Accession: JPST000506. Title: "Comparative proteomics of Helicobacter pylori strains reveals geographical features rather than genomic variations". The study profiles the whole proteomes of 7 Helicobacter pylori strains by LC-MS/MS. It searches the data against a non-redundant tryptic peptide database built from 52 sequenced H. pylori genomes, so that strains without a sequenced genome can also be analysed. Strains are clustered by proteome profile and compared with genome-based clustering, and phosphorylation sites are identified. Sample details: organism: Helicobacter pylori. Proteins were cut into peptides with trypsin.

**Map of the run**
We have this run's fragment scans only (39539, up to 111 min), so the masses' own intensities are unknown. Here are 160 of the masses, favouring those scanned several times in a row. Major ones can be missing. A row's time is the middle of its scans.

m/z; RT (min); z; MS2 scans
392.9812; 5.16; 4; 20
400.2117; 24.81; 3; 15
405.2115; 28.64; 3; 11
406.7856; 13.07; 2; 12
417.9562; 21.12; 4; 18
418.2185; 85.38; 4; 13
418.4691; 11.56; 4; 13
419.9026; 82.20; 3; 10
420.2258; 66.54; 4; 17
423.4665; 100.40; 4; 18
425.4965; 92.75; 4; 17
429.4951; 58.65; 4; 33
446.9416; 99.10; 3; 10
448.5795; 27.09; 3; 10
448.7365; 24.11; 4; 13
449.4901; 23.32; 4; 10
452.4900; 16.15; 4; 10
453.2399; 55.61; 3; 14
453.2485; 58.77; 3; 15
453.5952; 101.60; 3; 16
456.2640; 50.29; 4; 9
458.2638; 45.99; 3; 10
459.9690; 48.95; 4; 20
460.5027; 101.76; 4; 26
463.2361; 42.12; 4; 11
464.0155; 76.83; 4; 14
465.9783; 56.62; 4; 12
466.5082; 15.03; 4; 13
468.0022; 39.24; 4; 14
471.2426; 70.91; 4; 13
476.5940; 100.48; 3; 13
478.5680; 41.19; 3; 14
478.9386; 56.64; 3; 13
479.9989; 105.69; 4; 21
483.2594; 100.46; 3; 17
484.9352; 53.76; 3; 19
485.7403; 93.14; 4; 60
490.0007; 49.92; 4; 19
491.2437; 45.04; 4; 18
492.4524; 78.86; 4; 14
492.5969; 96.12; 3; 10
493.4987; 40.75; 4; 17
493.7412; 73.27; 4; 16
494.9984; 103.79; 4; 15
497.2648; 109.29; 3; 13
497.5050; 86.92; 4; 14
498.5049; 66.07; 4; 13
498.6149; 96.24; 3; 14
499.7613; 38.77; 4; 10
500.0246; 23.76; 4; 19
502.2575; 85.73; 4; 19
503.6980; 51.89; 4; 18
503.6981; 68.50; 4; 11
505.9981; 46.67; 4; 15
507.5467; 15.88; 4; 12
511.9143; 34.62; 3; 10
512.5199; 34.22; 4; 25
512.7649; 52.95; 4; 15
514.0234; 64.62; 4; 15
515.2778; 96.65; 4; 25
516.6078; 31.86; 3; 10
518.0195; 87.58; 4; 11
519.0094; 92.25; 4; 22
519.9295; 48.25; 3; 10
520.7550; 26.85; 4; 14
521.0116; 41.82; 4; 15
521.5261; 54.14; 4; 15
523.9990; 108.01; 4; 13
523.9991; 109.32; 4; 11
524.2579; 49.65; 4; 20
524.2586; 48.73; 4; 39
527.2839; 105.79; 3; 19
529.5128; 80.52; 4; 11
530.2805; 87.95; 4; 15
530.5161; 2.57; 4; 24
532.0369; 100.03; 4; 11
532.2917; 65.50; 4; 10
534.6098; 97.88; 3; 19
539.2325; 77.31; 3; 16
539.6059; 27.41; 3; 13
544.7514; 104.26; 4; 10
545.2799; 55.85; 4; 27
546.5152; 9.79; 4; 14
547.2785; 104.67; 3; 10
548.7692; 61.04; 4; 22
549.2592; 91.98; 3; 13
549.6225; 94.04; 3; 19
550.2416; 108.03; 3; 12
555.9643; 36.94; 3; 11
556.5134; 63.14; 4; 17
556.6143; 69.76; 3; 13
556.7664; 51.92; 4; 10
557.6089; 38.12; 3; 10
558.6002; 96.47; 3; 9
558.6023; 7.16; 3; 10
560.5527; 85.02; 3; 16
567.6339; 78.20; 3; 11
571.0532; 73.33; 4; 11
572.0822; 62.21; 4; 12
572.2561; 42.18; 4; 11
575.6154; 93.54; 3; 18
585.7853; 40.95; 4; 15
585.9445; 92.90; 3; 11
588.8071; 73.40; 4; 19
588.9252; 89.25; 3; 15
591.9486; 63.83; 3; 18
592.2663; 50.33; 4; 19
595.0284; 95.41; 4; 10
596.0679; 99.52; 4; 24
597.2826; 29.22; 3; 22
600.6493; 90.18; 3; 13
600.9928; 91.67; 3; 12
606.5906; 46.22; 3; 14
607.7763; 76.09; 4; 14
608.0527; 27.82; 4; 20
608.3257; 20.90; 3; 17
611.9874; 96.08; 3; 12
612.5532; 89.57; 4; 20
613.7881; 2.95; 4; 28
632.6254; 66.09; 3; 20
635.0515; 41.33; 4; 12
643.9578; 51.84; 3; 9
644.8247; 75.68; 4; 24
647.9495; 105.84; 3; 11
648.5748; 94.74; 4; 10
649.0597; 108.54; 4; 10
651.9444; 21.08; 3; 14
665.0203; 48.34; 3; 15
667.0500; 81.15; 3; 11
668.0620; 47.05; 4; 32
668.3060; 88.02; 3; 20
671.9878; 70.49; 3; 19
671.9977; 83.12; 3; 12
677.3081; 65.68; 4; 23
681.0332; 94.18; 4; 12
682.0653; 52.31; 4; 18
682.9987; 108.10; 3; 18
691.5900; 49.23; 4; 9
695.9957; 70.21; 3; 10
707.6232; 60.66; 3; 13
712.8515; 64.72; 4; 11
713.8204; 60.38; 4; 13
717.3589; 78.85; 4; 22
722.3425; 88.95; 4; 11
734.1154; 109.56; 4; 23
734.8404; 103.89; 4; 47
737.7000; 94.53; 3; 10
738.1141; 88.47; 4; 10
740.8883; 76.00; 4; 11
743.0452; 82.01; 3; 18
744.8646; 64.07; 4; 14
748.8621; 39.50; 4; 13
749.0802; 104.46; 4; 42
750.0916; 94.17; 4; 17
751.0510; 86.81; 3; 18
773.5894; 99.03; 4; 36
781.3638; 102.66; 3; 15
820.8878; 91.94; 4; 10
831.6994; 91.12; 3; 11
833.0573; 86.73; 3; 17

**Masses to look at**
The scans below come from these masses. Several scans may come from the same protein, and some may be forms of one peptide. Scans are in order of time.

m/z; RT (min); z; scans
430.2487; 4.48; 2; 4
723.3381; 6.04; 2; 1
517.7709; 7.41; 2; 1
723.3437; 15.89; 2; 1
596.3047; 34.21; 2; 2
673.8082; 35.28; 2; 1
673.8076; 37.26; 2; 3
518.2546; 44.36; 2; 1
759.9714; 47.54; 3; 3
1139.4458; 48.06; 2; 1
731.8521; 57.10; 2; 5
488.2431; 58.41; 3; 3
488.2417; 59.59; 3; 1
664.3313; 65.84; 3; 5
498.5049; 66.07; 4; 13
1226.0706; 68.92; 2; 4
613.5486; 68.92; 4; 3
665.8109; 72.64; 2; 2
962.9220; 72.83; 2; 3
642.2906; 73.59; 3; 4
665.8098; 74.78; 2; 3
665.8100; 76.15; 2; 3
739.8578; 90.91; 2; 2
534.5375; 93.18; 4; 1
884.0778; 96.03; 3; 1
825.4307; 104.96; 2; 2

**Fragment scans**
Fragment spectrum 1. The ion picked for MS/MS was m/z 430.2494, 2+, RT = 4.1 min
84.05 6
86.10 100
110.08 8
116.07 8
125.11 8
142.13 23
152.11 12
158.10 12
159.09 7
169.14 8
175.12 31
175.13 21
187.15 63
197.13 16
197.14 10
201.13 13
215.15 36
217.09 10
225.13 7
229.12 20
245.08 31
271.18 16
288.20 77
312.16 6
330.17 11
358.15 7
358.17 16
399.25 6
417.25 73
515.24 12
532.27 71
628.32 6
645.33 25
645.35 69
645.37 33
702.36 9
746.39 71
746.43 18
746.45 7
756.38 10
Ion assignments:
y1-NH3	158.10
y1	175.12
a2	187.15
b2-H2O	197.13
int LD-CO	201.13
b2	215.15
int LD	229.12
int DE	245.08
y2-NH3	271.18
y2	288.20
int TLD	330.17
y3-H2O	399.25
y3	417.25
y4-NH3	515.24
y4	532.27
y5-NH3	628.32
y5	645.35
y6	746.39
Best candidate: LTLDEIR
Match probability: 0.99
Source protein: Glutamine synthetase (glnA, P94845)

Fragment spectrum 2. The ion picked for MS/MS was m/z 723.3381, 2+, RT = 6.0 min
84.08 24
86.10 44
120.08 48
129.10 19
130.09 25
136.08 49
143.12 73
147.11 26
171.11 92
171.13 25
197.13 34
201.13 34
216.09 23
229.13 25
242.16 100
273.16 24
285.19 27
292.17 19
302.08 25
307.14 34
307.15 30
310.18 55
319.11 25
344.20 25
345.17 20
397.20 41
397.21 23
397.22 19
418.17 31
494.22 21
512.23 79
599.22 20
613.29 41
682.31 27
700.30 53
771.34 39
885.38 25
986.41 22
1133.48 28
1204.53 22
Ion assignments:
y1-H2O	129.10
y1-NH3	130.09
a2	143.12
y1	147.11
b2	171.11
int TN	216.09
b3	242.16
y2	310.18
y3	397.21
y4-H2O	494.22
y4	512.23
y5	613.29
y6-H2O	682.31
y6	700.30
y7	771.34
y8	885.38
y9	986.41
y10	1133.48
y11	1204.53
Best candidate: GLAAFTNASTN[+0.9840]SYK
Match probability: 0.98
Source protein: Glutamine synthetase (glnA, P94845)

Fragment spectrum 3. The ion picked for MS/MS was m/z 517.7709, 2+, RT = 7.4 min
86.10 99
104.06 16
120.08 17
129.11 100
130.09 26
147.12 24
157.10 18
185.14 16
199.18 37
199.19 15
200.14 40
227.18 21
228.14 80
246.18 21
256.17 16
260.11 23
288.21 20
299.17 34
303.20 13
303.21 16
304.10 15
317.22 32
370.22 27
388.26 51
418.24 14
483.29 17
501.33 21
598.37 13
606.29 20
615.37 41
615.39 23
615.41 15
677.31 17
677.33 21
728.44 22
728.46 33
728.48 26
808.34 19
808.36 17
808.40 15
Ion assignments:
y1-NH3	130.09
y1	147.12
a2	199.18
b2	227.18
y2	246.18
y3	303.20
y4	418.24
y6	606.29
y7	677.33
y8	808.36
Best candidate: ILMAGMDGVK
Match probability: 0.99
Source protein: Glutamine synthetase (glnA, P94845)

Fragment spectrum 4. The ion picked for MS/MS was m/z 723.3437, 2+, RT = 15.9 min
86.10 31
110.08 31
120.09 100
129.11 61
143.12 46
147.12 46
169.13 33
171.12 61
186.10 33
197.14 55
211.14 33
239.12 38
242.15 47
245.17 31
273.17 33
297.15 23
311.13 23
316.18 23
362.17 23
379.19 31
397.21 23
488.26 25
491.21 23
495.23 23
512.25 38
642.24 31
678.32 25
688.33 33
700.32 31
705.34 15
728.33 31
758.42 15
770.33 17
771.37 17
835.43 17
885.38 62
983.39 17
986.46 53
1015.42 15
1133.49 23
Same precursor as scan 2, but 10 min later. The peaks in common include scan 2's b2, b3, y3, y8 and y10.
Ion assignments:
a2	143.12
b2	171.12
b3	242.15
y3-H2O	379.19
y3	397.21
y4-NH3	495.23
y4	512.25
y6	700.32
y7	771.37
y8	885.38
y9	986.46
y10	1133.49
Best candidate: GLAAFTNASTN[+0.9840]SYK
Match probability: 0.98
Source protein: Glutamine synthetase (glnA, P94845)

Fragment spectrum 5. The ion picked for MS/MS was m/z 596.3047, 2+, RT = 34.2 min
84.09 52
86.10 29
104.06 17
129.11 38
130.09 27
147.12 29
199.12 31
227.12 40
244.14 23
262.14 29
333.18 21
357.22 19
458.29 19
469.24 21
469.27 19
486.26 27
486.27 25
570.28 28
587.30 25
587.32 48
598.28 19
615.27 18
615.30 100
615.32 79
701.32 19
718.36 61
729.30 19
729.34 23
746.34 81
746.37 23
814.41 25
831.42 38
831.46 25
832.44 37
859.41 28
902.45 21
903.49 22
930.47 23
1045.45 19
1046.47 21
Ion assignments:
y1-NH3	130.09
y1	147.12
b2-NH3	227.12
b2	244.14
y2	262.14
y3	333.18
b3	357.22
b4-NH3	469.24
b4	486.27
prec-H2O^2	587.30
a5	587.32
b5-NH3	598.28
b5	615.32
a6	718.36
b6-NH3	729.34
b6	746.34
a7	831.46
b7	859.41
b8	930.47
Best candidate: RSLEEMLADK
Match probability: 0.99
Source protein: Glutamine synthetase (glnA, P94845)

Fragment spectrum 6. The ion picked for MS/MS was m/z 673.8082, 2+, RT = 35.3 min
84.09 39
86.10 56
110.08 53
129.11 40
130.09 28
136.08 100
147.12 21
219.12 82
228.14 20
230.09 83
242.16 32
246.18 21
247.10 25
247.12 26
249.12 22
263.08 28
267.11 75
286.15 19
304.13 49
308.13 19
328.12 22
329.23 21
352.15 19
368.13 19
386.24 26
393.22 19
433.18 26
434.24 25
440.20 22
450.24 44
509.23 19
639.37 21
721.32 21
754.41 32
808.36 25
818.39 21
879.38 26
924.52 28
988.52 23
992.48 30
Ion assignments:
y1-NH3	130.09
a1	136.08
y2	246.18
b2-CH4SO	247.10
b3-CH4SO	304.13
b3	368.13
y4	434.24
Best candidate: YM[+15.9949]GIDM[+15.9949]AVGMVK
Match probability: 0.35
Not ruled out: YMGIDM[+15.9949]AVGM[+15.9949]VK (prob. 0.30); YM[+15.9949]GIDMAVGM[+15.9949]VK (prob. 0.25)
Source protein: Fructose-bisphosphate aldolase (fba, Q9ZMQ6)

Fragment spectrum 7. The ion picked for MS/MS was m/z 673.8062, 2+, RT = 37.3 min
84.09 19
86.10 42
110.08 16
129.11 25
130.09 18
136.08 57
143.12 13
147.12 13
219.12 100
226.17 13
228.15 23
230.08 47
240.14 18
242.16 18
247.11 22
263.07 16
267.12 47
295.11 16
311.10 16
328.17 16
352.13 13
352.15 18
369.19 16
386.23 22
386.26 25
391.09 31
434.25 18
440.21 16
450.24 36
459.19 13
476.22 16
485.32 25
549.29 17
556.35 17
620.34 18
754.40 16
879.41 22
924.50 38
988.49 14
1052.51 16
Ion assignments:
y1-NH3	130.09
a2	267.12
b2	295.11
b3	352.13
y4	450.24
y5-CH4SO	485.32
y5	549.29
y6-CH4SO	556.35
y6	620.34
b8-H2O	879.41
y10	1052.51
Best candidate: YMGIDM[+15.9949]AVGM[+15.9949]VK
Match probability: 0.90
Source protein: Fructose-bisphosphate aldolase (fba, Q9ZMQ6)

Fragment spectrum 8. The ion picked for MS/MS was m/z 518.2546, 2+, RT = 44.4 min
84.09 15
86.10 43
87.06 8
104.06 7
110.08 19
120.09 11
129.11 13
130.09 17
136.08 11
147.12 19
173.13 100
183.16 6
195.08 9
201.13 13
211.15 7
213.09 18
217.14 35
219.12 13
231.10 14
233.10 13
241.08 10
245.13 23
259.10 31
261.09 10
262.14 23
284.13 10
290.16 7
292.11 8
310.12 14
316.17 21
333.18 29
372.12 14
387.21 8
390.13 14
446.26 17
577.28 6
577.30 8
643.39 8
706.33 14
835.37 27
Compared with scan 5, this peptide measures about 156.10 Da lighter. Shared peaks include that scan's y1, y2 and y3. Shifted by that mass: that scan's b3 to 201.13 (b2 here).
Ion assignments:
y1-NH3	130.09
y1	147.12
a2	173.13
b2	201.13
y2	262.14
int MLA	316.17
y3	333.18
int EEM-H2O	372.12
int EEM	390.13
y4	446.26
y5	577.30
y6	706.33
y7	835.37
Best candidate: SLEEMLADK
Match probability: 0.99
Source protein: Glutamine synthetase (glnA, P94845)

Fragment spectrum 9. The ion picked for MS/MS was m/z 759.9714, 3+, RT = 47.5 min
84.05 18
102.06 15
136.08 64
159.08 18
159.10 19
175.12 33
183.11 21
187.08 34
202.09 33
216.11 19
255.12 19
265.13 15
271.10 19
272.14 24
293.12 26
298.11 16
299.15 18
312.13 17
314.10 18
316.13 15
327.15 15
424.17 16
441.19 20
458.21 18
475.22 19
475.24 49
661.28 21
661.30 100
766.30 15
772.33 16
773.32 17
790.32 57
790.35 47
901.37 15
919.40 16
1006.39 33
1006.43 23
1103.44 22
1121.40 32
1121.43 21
Ion assignments:
a2	159.08
y1	175.12
b2	187.08
y2-NH3	272.14
int YE	293.12
int EW	316.13
y3-NH3	458.21
y3	475.24
y5	661.30
b7	766.30
y6-H2O	772.33
y6-NH3	773.32
y6	790.35
y7-H2O	901.37
y7	919.40
y8	1006.43
y9-H2O	1103.44
y9	1121.43
Best candidate: DASNSQYYEVDSEEGEWNR
Match probability: 0.99
Source protein: Glutamine synthetase (glnA, P94845)

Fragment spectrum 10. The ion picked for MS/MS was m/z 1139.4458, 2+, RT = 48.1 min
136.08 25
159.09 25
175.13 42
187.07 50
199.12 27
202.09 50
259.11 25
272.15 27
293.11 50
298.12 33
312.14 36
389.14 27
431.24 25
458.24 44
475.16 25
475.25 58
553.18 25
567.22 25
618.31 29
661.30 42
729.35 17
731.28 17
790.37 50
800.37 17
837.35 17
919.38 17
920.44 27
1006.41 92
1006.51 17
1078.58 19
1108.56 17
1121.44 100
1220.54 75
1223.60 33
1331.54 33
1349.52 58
Same neutral mass as scan 9, at another charge. The peaks in common include scan 9's b2, y5, y7, y8 and y9.
Ion assignments:
Imm-Y	136.08
Imm-W	159.09
b2	187.07
int YE	293.11
b5	475.16
y3	475.25
y5	661.30
y6	790.37
y7	919.38
y8	1006.41
y9	1121.44
y10	1220.54
y11-H2O	1331.54
y11	1349.52
Best candidate: DASNSQYYEVDSEEGEWNR
Match probability: 0.99
Source protein: Glutamine synthetase (glnA, P94845)

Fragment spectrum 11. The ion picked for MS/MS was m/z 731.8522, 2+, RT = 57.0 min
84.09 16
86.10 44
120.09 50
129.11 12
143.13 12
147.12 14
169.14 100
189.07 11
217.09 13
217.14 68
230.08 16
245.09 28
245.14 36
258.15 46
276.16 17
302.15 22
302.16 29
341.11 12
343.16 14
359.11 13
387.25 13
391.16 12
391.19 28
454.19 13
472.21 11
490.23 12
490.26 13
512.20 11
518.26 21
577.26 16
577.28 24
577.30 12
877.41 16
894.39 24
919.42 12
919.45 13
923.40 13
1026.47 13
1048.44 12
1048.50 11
Ion assignments:
y1	147.12
a2	217.14
b2	245.14
y2-H2O	258.15
y2	276.16
b3	302.15
int MGI	302.16
int DNI	343.16
y3	391.19
int IEDN	472.21
y4	490.26
y5	577.28
y8	919.45
y9	1048.50
Best candidate: LMGIEDNISVDEK
Match probability: 0.99
Source protein: Fructose-bisphosphate aldolase (fba, Q9ZMQ6)

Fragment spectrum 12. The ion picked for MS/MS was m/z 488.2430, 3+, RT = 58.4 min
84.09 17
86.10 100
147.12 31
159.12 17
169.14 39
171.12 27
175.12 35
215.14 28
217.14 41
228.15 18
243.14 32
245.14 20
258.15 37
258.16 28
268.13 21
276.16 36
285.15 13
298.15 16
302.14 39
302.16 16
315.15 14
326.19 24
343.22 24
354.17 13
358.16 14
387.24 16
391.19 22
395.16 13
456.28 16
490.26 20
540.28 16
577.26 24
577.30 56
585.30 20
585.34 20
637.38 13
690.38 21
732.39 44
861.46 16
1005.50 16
The same neutral mass as scan 11, in a different charge state. Shared peaks include scan 11's b2, y1, y2, y3 and y4.
Ion assignments:
y1	147.12
a2	217.14
b2	245.14
y2-H2O	258.15
y2	276.16
int SVD	302.14
b3	302.16
y3	391.19
y4	490.26
y5	577.30
y6	690.38
Best candidate: LMGIEDNISVDEK
Match probability: 0.99
Source protein: Fructose-bisphosphate aldolase (fba, Q9ZMQ6)

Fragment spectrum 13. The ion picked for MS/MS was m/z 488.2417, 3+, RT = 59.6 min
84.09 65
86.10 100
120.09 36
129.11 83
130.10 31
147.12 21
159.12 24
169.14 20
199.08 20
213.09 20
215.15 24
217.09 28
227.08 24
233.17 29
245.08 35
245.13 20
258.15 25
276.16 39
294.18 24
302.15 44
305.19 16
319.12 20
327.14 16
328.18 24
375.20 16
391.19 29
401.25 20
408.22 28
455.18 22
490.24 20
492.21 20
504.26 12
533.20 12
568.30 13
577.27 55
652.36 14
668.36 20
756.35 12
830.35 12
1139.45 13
The same precursor as scan 12. Shared peaks include scan 12's b2, y2, y3 and y4.
Ion assignments:
b2	245.13
y2-H2O	258.15
y2	276.16
b3	302.15
y3	391.19
y4	490.24
y5	577.27
b7-NH3	756.35
Best candidate: LMGIEDNISVDEK
Match probability: 0.99
Source protein: Fructose-bisphosphate aldolase (fba, Q9ZMQ6)

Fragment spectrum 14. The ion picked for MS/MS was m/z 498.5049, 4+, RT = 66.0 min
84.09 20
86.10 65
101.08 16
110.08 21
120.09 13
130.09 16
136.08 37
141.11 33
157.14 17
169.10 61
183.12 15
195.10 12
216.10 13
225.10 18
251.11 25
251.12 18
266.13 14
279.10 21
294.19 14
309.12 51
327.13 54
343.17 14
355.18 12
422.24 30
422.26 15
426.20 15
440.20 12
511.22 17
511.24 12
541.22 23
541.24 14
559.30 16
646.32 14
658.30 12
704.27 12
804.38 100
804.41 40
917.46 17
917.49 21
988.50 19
Ion assignments:
y1-NH3	130.09
y3^2	183.12
int HGA	266.13
y2	294.19
b3-H2O	327.13
int QVD	343.17
y4	422.24
b4-H2O	426.20
b5-H2O	541.22
y5	559.30
y6	646.32
b6-H2O	704.27
y8	804.41
y9	917.49
y10	988.50
Best candidate: ESQVDYLAPAIGTSHGAFK
Match probability: 0.90
Source protein: Fructose-bisphosphate aldolase (fba, Q9ZMQ6)

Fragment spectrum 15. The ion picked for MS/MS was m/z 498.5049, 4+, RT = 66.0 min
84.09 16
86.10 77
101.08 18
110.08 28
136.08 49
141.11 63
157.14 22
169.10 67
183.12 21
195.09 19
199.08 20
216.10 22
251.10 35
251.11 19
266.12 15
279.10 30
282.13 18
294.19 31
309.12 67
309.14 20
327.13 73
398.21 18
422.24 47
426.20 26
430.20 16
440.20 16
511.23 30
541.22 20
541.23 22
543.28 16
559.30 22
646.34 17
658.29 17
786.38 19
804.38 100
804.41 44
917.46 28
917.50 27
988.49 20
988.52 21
The same precursor as scan 14 and at about the same time. Recurring here: that scan's y2, y3^2, y4, y5, y8, y9 and y10.
Ion assignments:
y3^2	183.12
b2-H2O	199.08
int HGA	266.12
int SHG	282.13
y2	294.19
b3-H2O	327.13
y4	422.24
b4-H2O	426.20
int SQVD	430.20
b5-H2O	541.22
y11^2	543.28
y5	559.30
y6	646.34
y8-H2O	786.38
y8	804.41
y9	917.50
y10	988.52
Best candidate: ESQVDYLAPAIGTSHGAFK
Match probability: 0.99
Source protein: Fructose-bisphosphate aldolase (fba, Q9ZMQ6)

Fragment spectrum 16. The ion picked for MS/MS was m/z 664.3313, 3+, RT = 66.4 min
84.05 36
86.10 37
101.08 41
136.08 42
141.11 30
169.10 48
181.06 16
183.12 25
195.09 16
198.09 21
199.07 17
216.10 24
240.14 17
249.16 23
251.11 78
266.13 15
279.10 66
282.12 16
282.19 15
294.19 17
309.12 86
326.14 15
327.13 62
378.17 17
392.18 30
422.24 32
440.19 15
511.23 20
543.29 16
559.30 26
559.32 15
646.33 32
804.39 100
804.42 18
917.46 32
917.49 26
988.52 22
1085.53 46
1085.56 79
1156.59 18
Same neutral mass as scan 14, at another charge and at about the same time. Recurring here: that scan's y2, y3^2, y4, y5, y6, y9 and y10.
Ion assignments:
y3^2	183.12
b2-H2O	199.07
int HGA	266.13
int SHG	282.12
y2	294.19
int TSH	326.14
b3-H2O	327.13
int VDY	378.17
int DYL	392.18
y4	422.24
y11^2	543.29
y5	559.30
y6	646.33
y8	804.39
y9	917.49
y10	988.52
y11	1085.56
y12	1156.59
Best candidate: ESQVDYLAPAIGTSHGAFK
Match probability: 0.99
Source protein: Fructose-bisphosphate aldolase (fba, Q9ZMQ6)

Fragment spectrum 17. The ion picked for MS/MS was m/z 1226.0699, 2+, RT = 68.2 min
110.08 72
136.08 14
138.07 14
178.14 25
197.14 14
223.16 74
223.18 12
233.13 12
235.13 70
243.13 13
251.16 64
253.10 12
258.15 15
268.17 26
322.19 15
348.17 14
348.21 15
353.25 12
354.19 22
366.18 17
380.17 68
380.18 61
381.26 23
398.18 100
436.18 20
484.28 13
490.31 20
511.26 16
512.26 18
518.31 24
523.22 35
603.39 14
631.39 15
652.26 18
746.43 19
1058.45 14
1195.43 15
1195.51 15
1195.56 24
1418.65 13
Ion assignments:
a2	233.13
y2-H2O	258.15
int PVA	268.17
int ALH	322.19
int HLD	366.18
b3	398.18
y3	436.18
int PVALH	518.31
y4	523.22
y5	652.26
y9	1058.45
y10	1195.51
Best candidate: YPHIPVALHLDHGTTFESC[+57.0215]EK
Match probability: 0.90
Source protein: Fructose-bisphosphate aldolase (fba, Q9ZMQ6)

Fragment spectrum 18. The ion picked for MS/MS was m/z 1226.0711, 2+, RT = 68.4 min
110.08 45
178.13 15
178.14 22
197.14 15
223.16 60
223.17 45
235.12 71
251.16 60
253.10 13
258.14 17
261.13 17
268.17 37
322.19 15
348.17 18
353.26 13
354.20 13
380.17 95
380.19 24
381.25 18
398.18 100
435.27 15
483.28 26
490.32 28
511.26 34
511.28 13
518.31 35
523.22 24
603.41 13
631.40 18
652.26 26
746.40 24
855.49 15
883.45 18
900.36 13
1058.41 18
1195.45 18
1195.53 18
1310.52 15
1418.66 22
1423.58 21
The same precursor as scan 17 and at about the same time. Shared peaks include that scan's b3, y4, y5 and y10.
Ion assignments:
y2-H2O	258.14
b2	261.13
int ALH	322.19
b3-H2O	380.17
int IPVA	381.25
b3	398.18
int ALHL	435.27
b4	511.26
int PVALH	518.31
y4	523.22
y5	652.26
y7	900.36
y9	1058.41
y10	1195.53
y11	1310.52
y12	1423.58
Best candidate: YPHIPVALHLDHGTTFESC[+57.0215]EK
Match probability: 0.99
Source protein: Fructose-bisphosphate aldolase (fba, Q9ZMQ6)

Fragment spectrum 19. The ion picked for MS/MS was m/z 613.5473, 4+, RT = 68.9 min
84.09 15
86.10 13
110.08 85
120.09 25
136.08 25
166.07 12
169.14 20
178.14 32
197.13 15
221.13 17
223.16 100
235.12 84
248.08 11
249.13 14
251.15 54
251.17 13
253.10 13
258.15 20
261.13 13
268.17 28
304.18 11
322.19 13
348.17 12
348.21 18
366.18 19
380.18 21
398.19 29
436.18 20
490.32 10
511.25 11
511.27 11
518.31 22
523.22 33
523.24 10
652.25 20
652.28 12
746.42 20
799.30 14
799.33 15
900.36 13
Same neutral mass as scan 18, at another charge. The peaks in common include that scan's b2, b3, y4, y5 and y7.
Ion assignments:
a1	136.08
y2-H2O	258.15
b2	261.13
int HLD	366.18
b3-H2O	380.18
b3	398.19
y3	436.18
b4	511.27
int PVALH	518.31
y4	523.22
y5	652.25
y6	799.33
y7	900.36
Best candidate: YPHIPVALHLDHGTTFESC[+57.0215]EK
Match probability: 0.90
Source protein: Fructose-bisphosphate aldolase (fba, Q9ZMQ6)

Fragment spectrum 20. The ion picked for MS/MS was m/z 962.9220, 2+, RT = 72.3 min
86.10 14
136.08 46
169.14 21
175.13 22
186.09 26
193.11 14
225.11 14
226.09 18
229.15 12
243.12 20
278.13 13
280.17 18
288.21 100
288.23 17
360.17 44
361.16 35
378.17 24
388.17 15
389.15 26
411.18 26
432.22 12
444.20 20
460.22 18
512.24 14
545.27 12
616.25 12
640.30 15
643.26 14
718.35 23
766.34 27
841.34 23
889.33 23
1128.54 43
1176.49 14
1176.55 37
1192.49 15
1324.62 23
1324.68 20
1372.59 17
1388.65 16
Ion assignments:
b2	186.09
b3-H2O	225.11
b3-NH3	226.09
b3	243.12
y2	288.21
int MDI	360.17
b4-H2O	388.17
b4-NH3	389.15
int PPTDT	512.24
b6-H2O	616.25
y10-CH4SO	1128.54
y10	1192.49
y12-CH4SO	1324.68
y12	1388.65
Best candidate: QGGYMPVPPTDTM[+15.9949]MDIR
Match probability: 0.40
Not ruled out: QGGYMPVPPTDTMM[+15.9949]DIR (prob. 0.25); QGGYM[+15.9949]PVPPTDTMMDIR (prob. 0.25)
Source protein: Glutamine synthetase (glnA, P94845)

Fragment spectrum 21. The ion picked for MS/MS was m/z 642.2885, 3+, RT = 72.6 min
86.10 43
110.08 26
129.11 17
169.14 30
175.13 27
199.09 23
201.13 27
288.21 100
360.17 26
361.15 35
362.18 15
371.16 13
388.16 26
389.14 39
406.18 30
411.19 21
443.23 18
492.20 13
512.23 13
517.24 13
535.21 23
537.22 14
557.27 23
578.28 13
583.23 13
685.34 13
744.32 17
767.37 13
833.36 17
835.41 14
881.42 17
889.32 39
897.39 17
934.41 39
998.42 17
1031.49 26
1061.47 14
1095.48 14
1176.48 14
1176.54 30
Ion assignments:
Imm-R	129.11
y1	175.13
y2	288.21
b4-H2O	388.16
b4-NH3	389.14
b4	406.18
int PPTD	411.19
y4-NH3	517.24
b5	537.22
y14-NH3^2	833.36
y7	897.39
y8	998.42
y9-CH4SO	1031.49
y9	1095.48
Best candidate: QGGYMPVPPTDTM[+15.9949]MDIR
Match probability: 0.65
Not ruled out: QGGYMPVPPTDTMM[+15.9949]DIR (prob. 0.25)
Source protein: Glutamine synthetase (glnA, P94845)

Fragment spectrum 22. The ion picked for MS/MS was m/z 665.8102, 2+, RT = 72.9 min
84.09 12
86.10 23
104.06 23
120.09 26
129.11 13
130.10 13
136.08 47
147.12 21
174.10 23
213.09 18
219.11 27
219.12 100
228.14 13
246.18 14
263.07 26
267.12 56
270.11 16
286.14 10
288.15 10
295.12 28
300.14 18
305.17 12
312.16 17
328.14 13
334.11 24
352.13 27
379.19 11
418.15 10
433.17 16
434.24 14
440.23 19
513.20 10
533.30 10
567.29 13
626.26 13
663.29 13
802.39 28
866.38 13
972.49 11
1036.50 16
Relative to scan 7, this peptide measures about 15.99 Da lighter. Recurring here: scan 7's b2 and b3. Shifted by that mass: that scan's y4 to 434.24, y5 to 533.30, y10 to 1036.50.
Ion assignments:
a1	136.08
y1	147.12
y2	246.18
a2	267.12
int GID	286.14
b2	295.12
b3-H2O	334.11
b3	352.13
int GIDM[+15.9949]	433.17
y4	434.24
y5	533.30
b6-CH4SO	663.29
y8	866.38
y10	1036.50
Best candidate: YMGIDM[+15.9949]AVGMVK
Match probability: 0.99
Source protein: Fructose-bisphosphate aldolase (fba, Q9ZMQ6)

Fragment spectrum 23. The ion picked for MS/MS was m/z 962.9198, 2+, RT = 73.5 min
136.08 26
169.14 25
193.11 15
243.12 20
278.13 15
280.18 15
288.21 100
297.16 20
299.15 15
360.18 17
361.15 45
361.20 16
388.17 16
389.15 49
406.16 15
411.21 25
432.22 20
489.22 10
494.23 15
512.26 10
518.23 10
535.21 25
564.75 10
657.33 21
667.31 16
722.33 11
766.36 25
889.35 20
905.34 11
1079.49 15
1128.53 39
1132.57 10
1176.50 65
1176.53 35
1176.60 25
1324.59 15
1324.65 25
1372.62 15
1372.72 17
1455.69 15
Ion assignments:
Imm-Y	136.08
y2	288.21
b4-H2O	388.17
b4-NH3	389.15
b4	406.16
b5-CH4SO	489.22
b5-H2O	535.21
y6	766.36
y9	1079.49
y10	1176.53
y12	1372.62
y13-CH4SO	1455.69
Best candidate: QGGYM[+15.9949]PVPPTDTMMDIR
Match probability: 0.90
Source protein: Glutamine synthetase (glnA, P94845)

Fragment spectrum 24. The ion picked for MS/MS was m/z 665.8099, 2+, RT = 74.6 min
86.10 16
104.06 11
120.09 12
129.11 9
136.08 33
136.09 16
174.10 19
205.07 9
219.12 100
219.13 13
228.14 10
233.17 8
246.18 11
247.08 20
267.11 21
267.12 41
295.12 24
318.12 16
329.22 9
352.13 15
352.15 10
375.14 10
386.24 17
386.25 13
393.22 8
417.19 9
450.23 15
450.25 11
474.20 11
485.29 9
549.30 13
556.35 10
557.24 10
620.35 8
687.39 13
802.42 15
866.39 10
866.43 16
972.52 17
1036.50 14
The same precursor as scan 22, but 2 min later. A modification may sit on another residue here, which would move the fragments between the two sites. Shared peaks include scan 22's b2, b3, y2 and y10.
Ion assignments:
y1-H2O	129.11
Imm-Y	136.08
int AVG	228.14
y2	246.18
a2	267.11
b2	295.12
y3-CH4SO	329.22
b3	352.13
y4-CH4SO	386.24
y3	393.22
int MGID	417.19
y4	450.23
y5	549.30
y6-CH4SO	556.35
y6	620.35
y7-CH4SO	687.39
y8-CH4SO	802.42
y8	866.43
y10-CH4SO	972.52
y10	1036.50
Best candidate: YMGIDMAVGM[+15.9949]VK
Match probability: 0.99
Source protein: Fructose-bisphosphate aldolase (fba, Q9ZMQ6)

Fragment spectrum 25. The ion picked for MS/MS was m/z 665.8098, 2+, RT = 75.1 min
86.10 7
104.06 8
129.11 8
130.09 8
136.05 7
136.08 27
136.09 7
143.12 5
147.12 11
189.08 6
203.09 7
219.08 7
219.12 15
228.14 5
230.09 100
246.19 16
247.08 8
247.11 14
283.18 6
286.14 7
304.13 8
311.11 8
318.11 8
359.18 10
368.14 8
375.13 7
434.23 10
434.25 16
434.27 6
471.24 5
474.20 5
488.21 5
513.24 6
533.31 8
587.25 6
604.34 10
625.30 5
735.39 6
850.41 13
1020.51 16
Same precursor as scan 22, but 2 min later. A modification may sit on another residue here, which would move the fragments between the two sites. Shared peaks include scan 22's y1, y2, y4 and y5.
Ion assignments:
a1	136.08
y1	147.12
y2	246.19
int GID	286.14
b3-CH4SO	304.13
b2	311.11
int DMA	318.11
int MAVG	359.18
b3	368.14
y4	434.25
y5	533.31
y6	604.34
y7	735.39
y8	850.41
y10	1020.51
Best candidate: YM[+15.9949]GIDMAVGMVK
Match probability: 0.99
Source protein: Fructose-bisphosphate aldolase (fba, Q9ZMQ6)

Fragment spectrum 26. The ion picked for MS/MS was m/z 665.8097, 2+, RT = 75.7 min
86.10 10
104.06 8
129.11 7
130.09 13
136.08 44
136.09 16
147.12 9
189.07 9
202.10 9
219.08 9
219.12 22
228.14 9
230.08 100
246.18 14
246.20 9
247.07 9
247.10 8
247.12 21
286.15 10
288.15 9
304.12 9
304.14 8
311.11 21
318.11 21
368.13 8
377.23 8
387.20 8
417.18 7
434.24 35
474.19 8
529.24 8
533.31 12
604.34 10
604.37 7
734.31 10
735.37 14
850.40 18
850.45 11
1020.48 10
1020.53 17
The same precursor as scan 25. The peaks in common include that scan's b3, y1, y2, y4, y5, y6, y7 and y8.
Ion assignments:
a1	136.08
y1	147.12
int AVG	228.14
y2	246.18
b3-CH4SO	304.12
b2	311.11
int DMA	318.11
b3	368.13
y3	377.23
int GIDM	417.18
y4	434.24
y5	533.31
y6	604.34
b7-CH4SO	734.31
y7	735.37
y8	850.40
y10	1020.53
Best candidate: YM[+15.9949]GIDMAVGMVK
Match probability: 0.99
Source protein: Fructose-bisphosphate aldolase (fba, Q9ZMQ6)

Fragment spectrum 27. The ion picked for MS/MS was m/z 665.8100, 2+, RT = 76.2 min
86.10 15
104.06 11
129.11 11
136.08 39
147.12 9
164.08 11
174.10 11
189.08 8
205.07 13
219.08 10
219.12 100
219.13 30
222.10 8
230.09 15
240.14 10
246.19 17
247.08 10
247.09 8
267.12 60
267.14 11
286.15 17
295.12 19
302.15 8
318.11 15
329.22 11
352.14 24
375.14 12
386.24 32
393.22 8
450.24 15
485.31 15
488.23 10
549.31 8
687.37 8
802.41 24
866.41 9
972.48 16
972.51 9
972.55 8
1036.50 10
The same precursor as scan 24, but 2 min later. Recurring here: scan 24's b2, b3, y2, y3, y4, y8 and y10.
Ion assignments:
a1	136.08
y1	147.12
y2	246.19
a2	267.12
b2	295.12
y6-NH3^2	302.15
int DMA	318.11
y3-CH4SO	329.22
b3	352.14
y4-CH4SO	386.24
y3	393.22
y4	450.24
y5	549.31
y8	866.41
y10	1036.50
Best candidate: YMGIDMAVGM[+15.9949]VK
Match probability: 0.99
Source protein: Fructose-bisphosphate aldolase (fba, Q9ZMQ6)

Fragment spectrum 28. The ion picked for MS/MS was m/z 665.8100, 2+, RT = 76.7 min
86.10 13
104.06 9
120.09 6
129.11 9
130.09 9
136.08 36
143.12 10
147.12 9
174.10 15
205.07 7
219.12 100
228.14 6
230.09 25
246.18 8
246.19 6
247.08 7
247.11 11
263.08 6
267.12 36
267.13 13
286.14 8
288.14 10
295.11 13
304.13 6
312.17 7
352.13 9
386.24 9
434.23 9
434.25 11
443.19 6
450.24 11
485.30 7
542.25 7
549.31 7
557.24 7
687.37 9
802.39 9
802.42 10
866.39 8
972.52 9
Same precursor as scan 27. Shared peaks include scan 27's b2, y1, y4 and y5.
Ion assignments:
y1	147.12
y2	246.18
a2	267.12
b2	295.11
b3	352.13
y4-CH4SO	386.24
y4	450.24
y5	549.31
y8-CH4SO	802.42
y8	866.39
y10-CH4SO	972.52
Best candidate: YMGIDMAVGM[+15.9949]VK
Match probability: 0.90
Not ruled out: YMGIDM[+15.9949]AVGMVK (prob. 0.05)
Source protein: Fructose-bisphosphate aldolase (fba, Q9ZMQ6)

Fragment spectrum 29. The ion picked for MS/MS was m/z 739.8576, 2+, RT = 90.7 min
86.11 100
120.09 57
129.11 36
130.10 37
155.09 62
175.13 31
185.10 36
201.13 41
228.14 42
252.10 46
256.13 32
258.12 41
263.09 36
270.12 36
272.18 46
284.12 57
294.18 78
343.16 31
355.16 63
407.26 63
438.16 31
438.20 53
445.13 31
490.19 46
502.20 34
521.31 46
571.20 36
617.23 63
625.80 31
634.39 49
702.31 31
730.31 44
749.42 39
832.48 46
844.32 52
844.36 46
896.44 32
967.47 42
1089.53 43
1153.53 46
Ion assignments:
a2	201.13
int PGE	284.12
y2	294.18
int DIN	343.16
int PGEA	355.16
y3	407.26
int M[+15.9949]DIN	490.19
int PGEAM[+15.9949]	502.20
y4	521.31
y11^2	625.80
y5	634.39
a7	702.31
b7	730.31
y6	749.42
y7	896.44
y8	967.47
y10	1153.53
Best candidate: IDPGEAM[+15.9949]DINLFK
Match probability: 0.99
Source protein: Glutamine synthetase (glnA, P94845)

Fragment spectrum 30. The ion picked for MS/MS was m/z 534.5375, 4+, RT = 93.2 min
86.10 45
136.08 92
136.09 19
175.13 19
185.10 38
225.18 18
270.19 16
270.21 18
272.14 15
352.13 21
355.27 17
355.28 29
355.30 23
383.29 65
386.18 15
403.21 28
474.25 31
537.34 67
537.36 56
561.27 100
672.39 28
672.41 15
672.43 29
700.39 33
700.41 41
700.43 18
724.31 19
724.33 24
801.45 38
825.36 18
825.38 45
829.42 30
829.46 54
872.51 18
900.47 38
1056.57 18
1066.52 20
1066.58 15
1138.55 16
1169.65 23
Ion assignments:
b2	270.19
y2-NH3	272.14
a3	355.28
b3	383.29
y3-NH3	386.18
y3	403.21
y4	474.25
b5	537.34
y5	561.27
a6	672.41
b6	700.41
y6	724.33
a7	801.45
y7	825.38
b7	829.46
a8	872.51
b8	900.47
b10-H2O	1066.58
y10	1138.55
Best candidate: RLIPGYEAPSILTYSANNR
Match probability: 0.99
Source protein: Glutamine synthetase (glnA, P94845)

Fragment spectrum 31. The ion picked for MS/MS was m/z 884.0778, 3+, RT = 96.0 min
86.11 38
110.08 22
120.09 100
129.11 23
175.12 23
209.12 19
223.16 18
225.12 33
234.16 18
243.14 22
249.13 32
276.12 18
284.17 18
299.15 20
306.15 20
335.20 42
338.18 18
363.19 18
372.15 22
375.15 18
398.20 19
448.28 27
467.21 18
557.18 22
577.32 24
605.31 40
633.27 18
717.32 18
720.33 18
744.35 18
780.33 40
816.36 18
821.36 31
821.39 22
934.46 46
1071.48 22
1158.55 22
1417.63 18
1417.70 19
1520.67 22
Ion assignments:
y3	335.20
y4	448.28
y5	577.32
y10^2	605.31
y14^2	821.39
b21^2	1158.55
y12	1417.70
Best candidate: AGFTSVM[+15.9949]IDASHHAFEENLELTSK
Match probability: 0.90
Source protein: Fructose-bisphosphate aldolase (fba, Q9ZMQ6)

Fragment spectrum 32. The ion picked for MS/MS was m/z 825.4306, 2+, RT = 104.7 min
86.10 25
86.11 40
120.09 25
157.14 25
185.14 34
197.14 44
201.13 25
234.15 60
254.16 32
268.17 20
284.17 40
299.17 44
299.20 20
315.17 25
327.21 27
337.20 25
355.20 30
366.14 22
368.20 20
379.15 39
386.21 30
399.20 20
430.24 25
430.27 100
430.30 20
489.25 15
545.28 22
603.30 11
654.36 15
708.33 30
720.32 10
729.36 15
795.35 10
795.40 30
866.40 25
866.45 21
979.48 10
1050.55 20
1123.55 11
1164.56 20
Ion assignments:
a1	86.10
a2	157.14
b2	185.14
y2	234.15
b3-H2O	268.17
int PVS	284.17
int LNA	299.17
int SLN	315.17
b4-H2O	355.20
int SLNA	386.21
y4	430.27
y5	545.28
b7-NH3	654.36
y6	708.33
y7	795.40
y8	866.45
y9	979.48
y10	1050.55
y11	1164.56
Best candidate: IATSLNALASYDPVSK
Match probability: 0.99
Source protein: Outer membrane family protein (EC574_01140, A0A438ZQ07)

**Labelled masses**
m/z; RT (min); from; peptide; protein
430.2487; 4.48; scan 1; LTLDEIR; glnA
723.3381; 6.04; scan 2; GLAAFTNASTN[+0.9840]SYK; glnA
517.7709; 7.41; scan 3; ILMAGMDGVK; glnA
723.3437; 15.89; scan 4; GLAAFTNASTN[+0.9840]SYK; glnA
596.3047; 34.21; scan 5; RSLEEMLADK; glnA
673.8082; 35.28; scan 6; YM[+15.9949]GIDM[+15.9949]AVGMVK (site uncertain); fba
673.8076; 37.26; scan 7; YMGIDM[+15.9949]AVGM[+15.9949]VK; fba
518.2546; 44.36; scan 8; SLEEMLADK; glnA
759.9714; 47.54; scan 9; DASNSQYYEVDSEEGEWNR; glnA
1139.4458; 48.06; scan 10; DASNSQYYEVDSEEGEWNR; glnA
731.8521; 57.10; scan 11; LMGIEDNISVDEK; fba
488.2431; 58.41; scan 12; LMGIEDNISVDEK; fba
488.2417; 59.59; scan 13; LMGIEDNISVDEK; fba
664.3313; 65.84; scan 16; ESQVDYLAPAIGTSHGAFK; fba
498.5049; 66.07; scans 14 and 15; ESQVDYLAPAIGTSHGAFK; fba
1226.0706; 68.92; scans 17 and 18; YPHIPVALHLDHGTTFESC[+57.0215]EK; fba
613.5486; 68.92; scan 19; YPHIPVALHLDHGTTFESC[+57.0215]EK; fba
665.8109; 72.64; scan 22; YMGIDM[+15.9949]AVGMVK; fba
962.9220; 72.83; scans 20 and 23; QGGYM[+15.9949]PVPPTDTMMDIR; glnA
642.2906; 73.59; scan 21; QGGYMPVPPTDTM[+15.9949]MDIR (site uncertain); glnA
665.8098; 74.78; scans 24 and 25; YM[+15.9949]GIDMAVGMVK; fba
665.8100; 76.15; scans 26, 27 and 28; YM[+15.9949]GIDMAVGMVK; fba
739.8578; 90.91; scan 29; IDPGEAM[+15.9949]DINLFK; glnA
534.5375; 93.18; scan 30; RLIPGYEAPSILTYSANNR; glnA
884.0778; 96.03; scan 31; AGFTSVM[+15.9949]IDASHHAFEENLELTSK; fba
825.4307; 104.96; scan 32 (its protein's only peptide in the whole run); IATSLNALASYDPVSK; Outer membrane family protein (A0A438ZQ07) (rests on one peptide)

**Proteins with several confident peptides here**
- Scans 1, 2, 3, 4, 5, 8, 9, 10, 20, 21, 23, 29 and 30: 9 peptides of Glutamine synthetase (glnA, P94845). These scans cover residues 152-170, 187-203, 317-349, 384-393, 396-415 and 428-437 of its 481 residues.
- Scans 6, 7, 11, 12, 13, 14, 15, 16, 17, 18, 19, 22, 24, 25, 26, 27, 28 and 31: 5 peptides of Fructose-bisphosphate aldolase (fba, Q9ZMQ6). These scans cover residues 55-66, 72-92, 96-119, 138-150 and 166-184 of its 307 residues.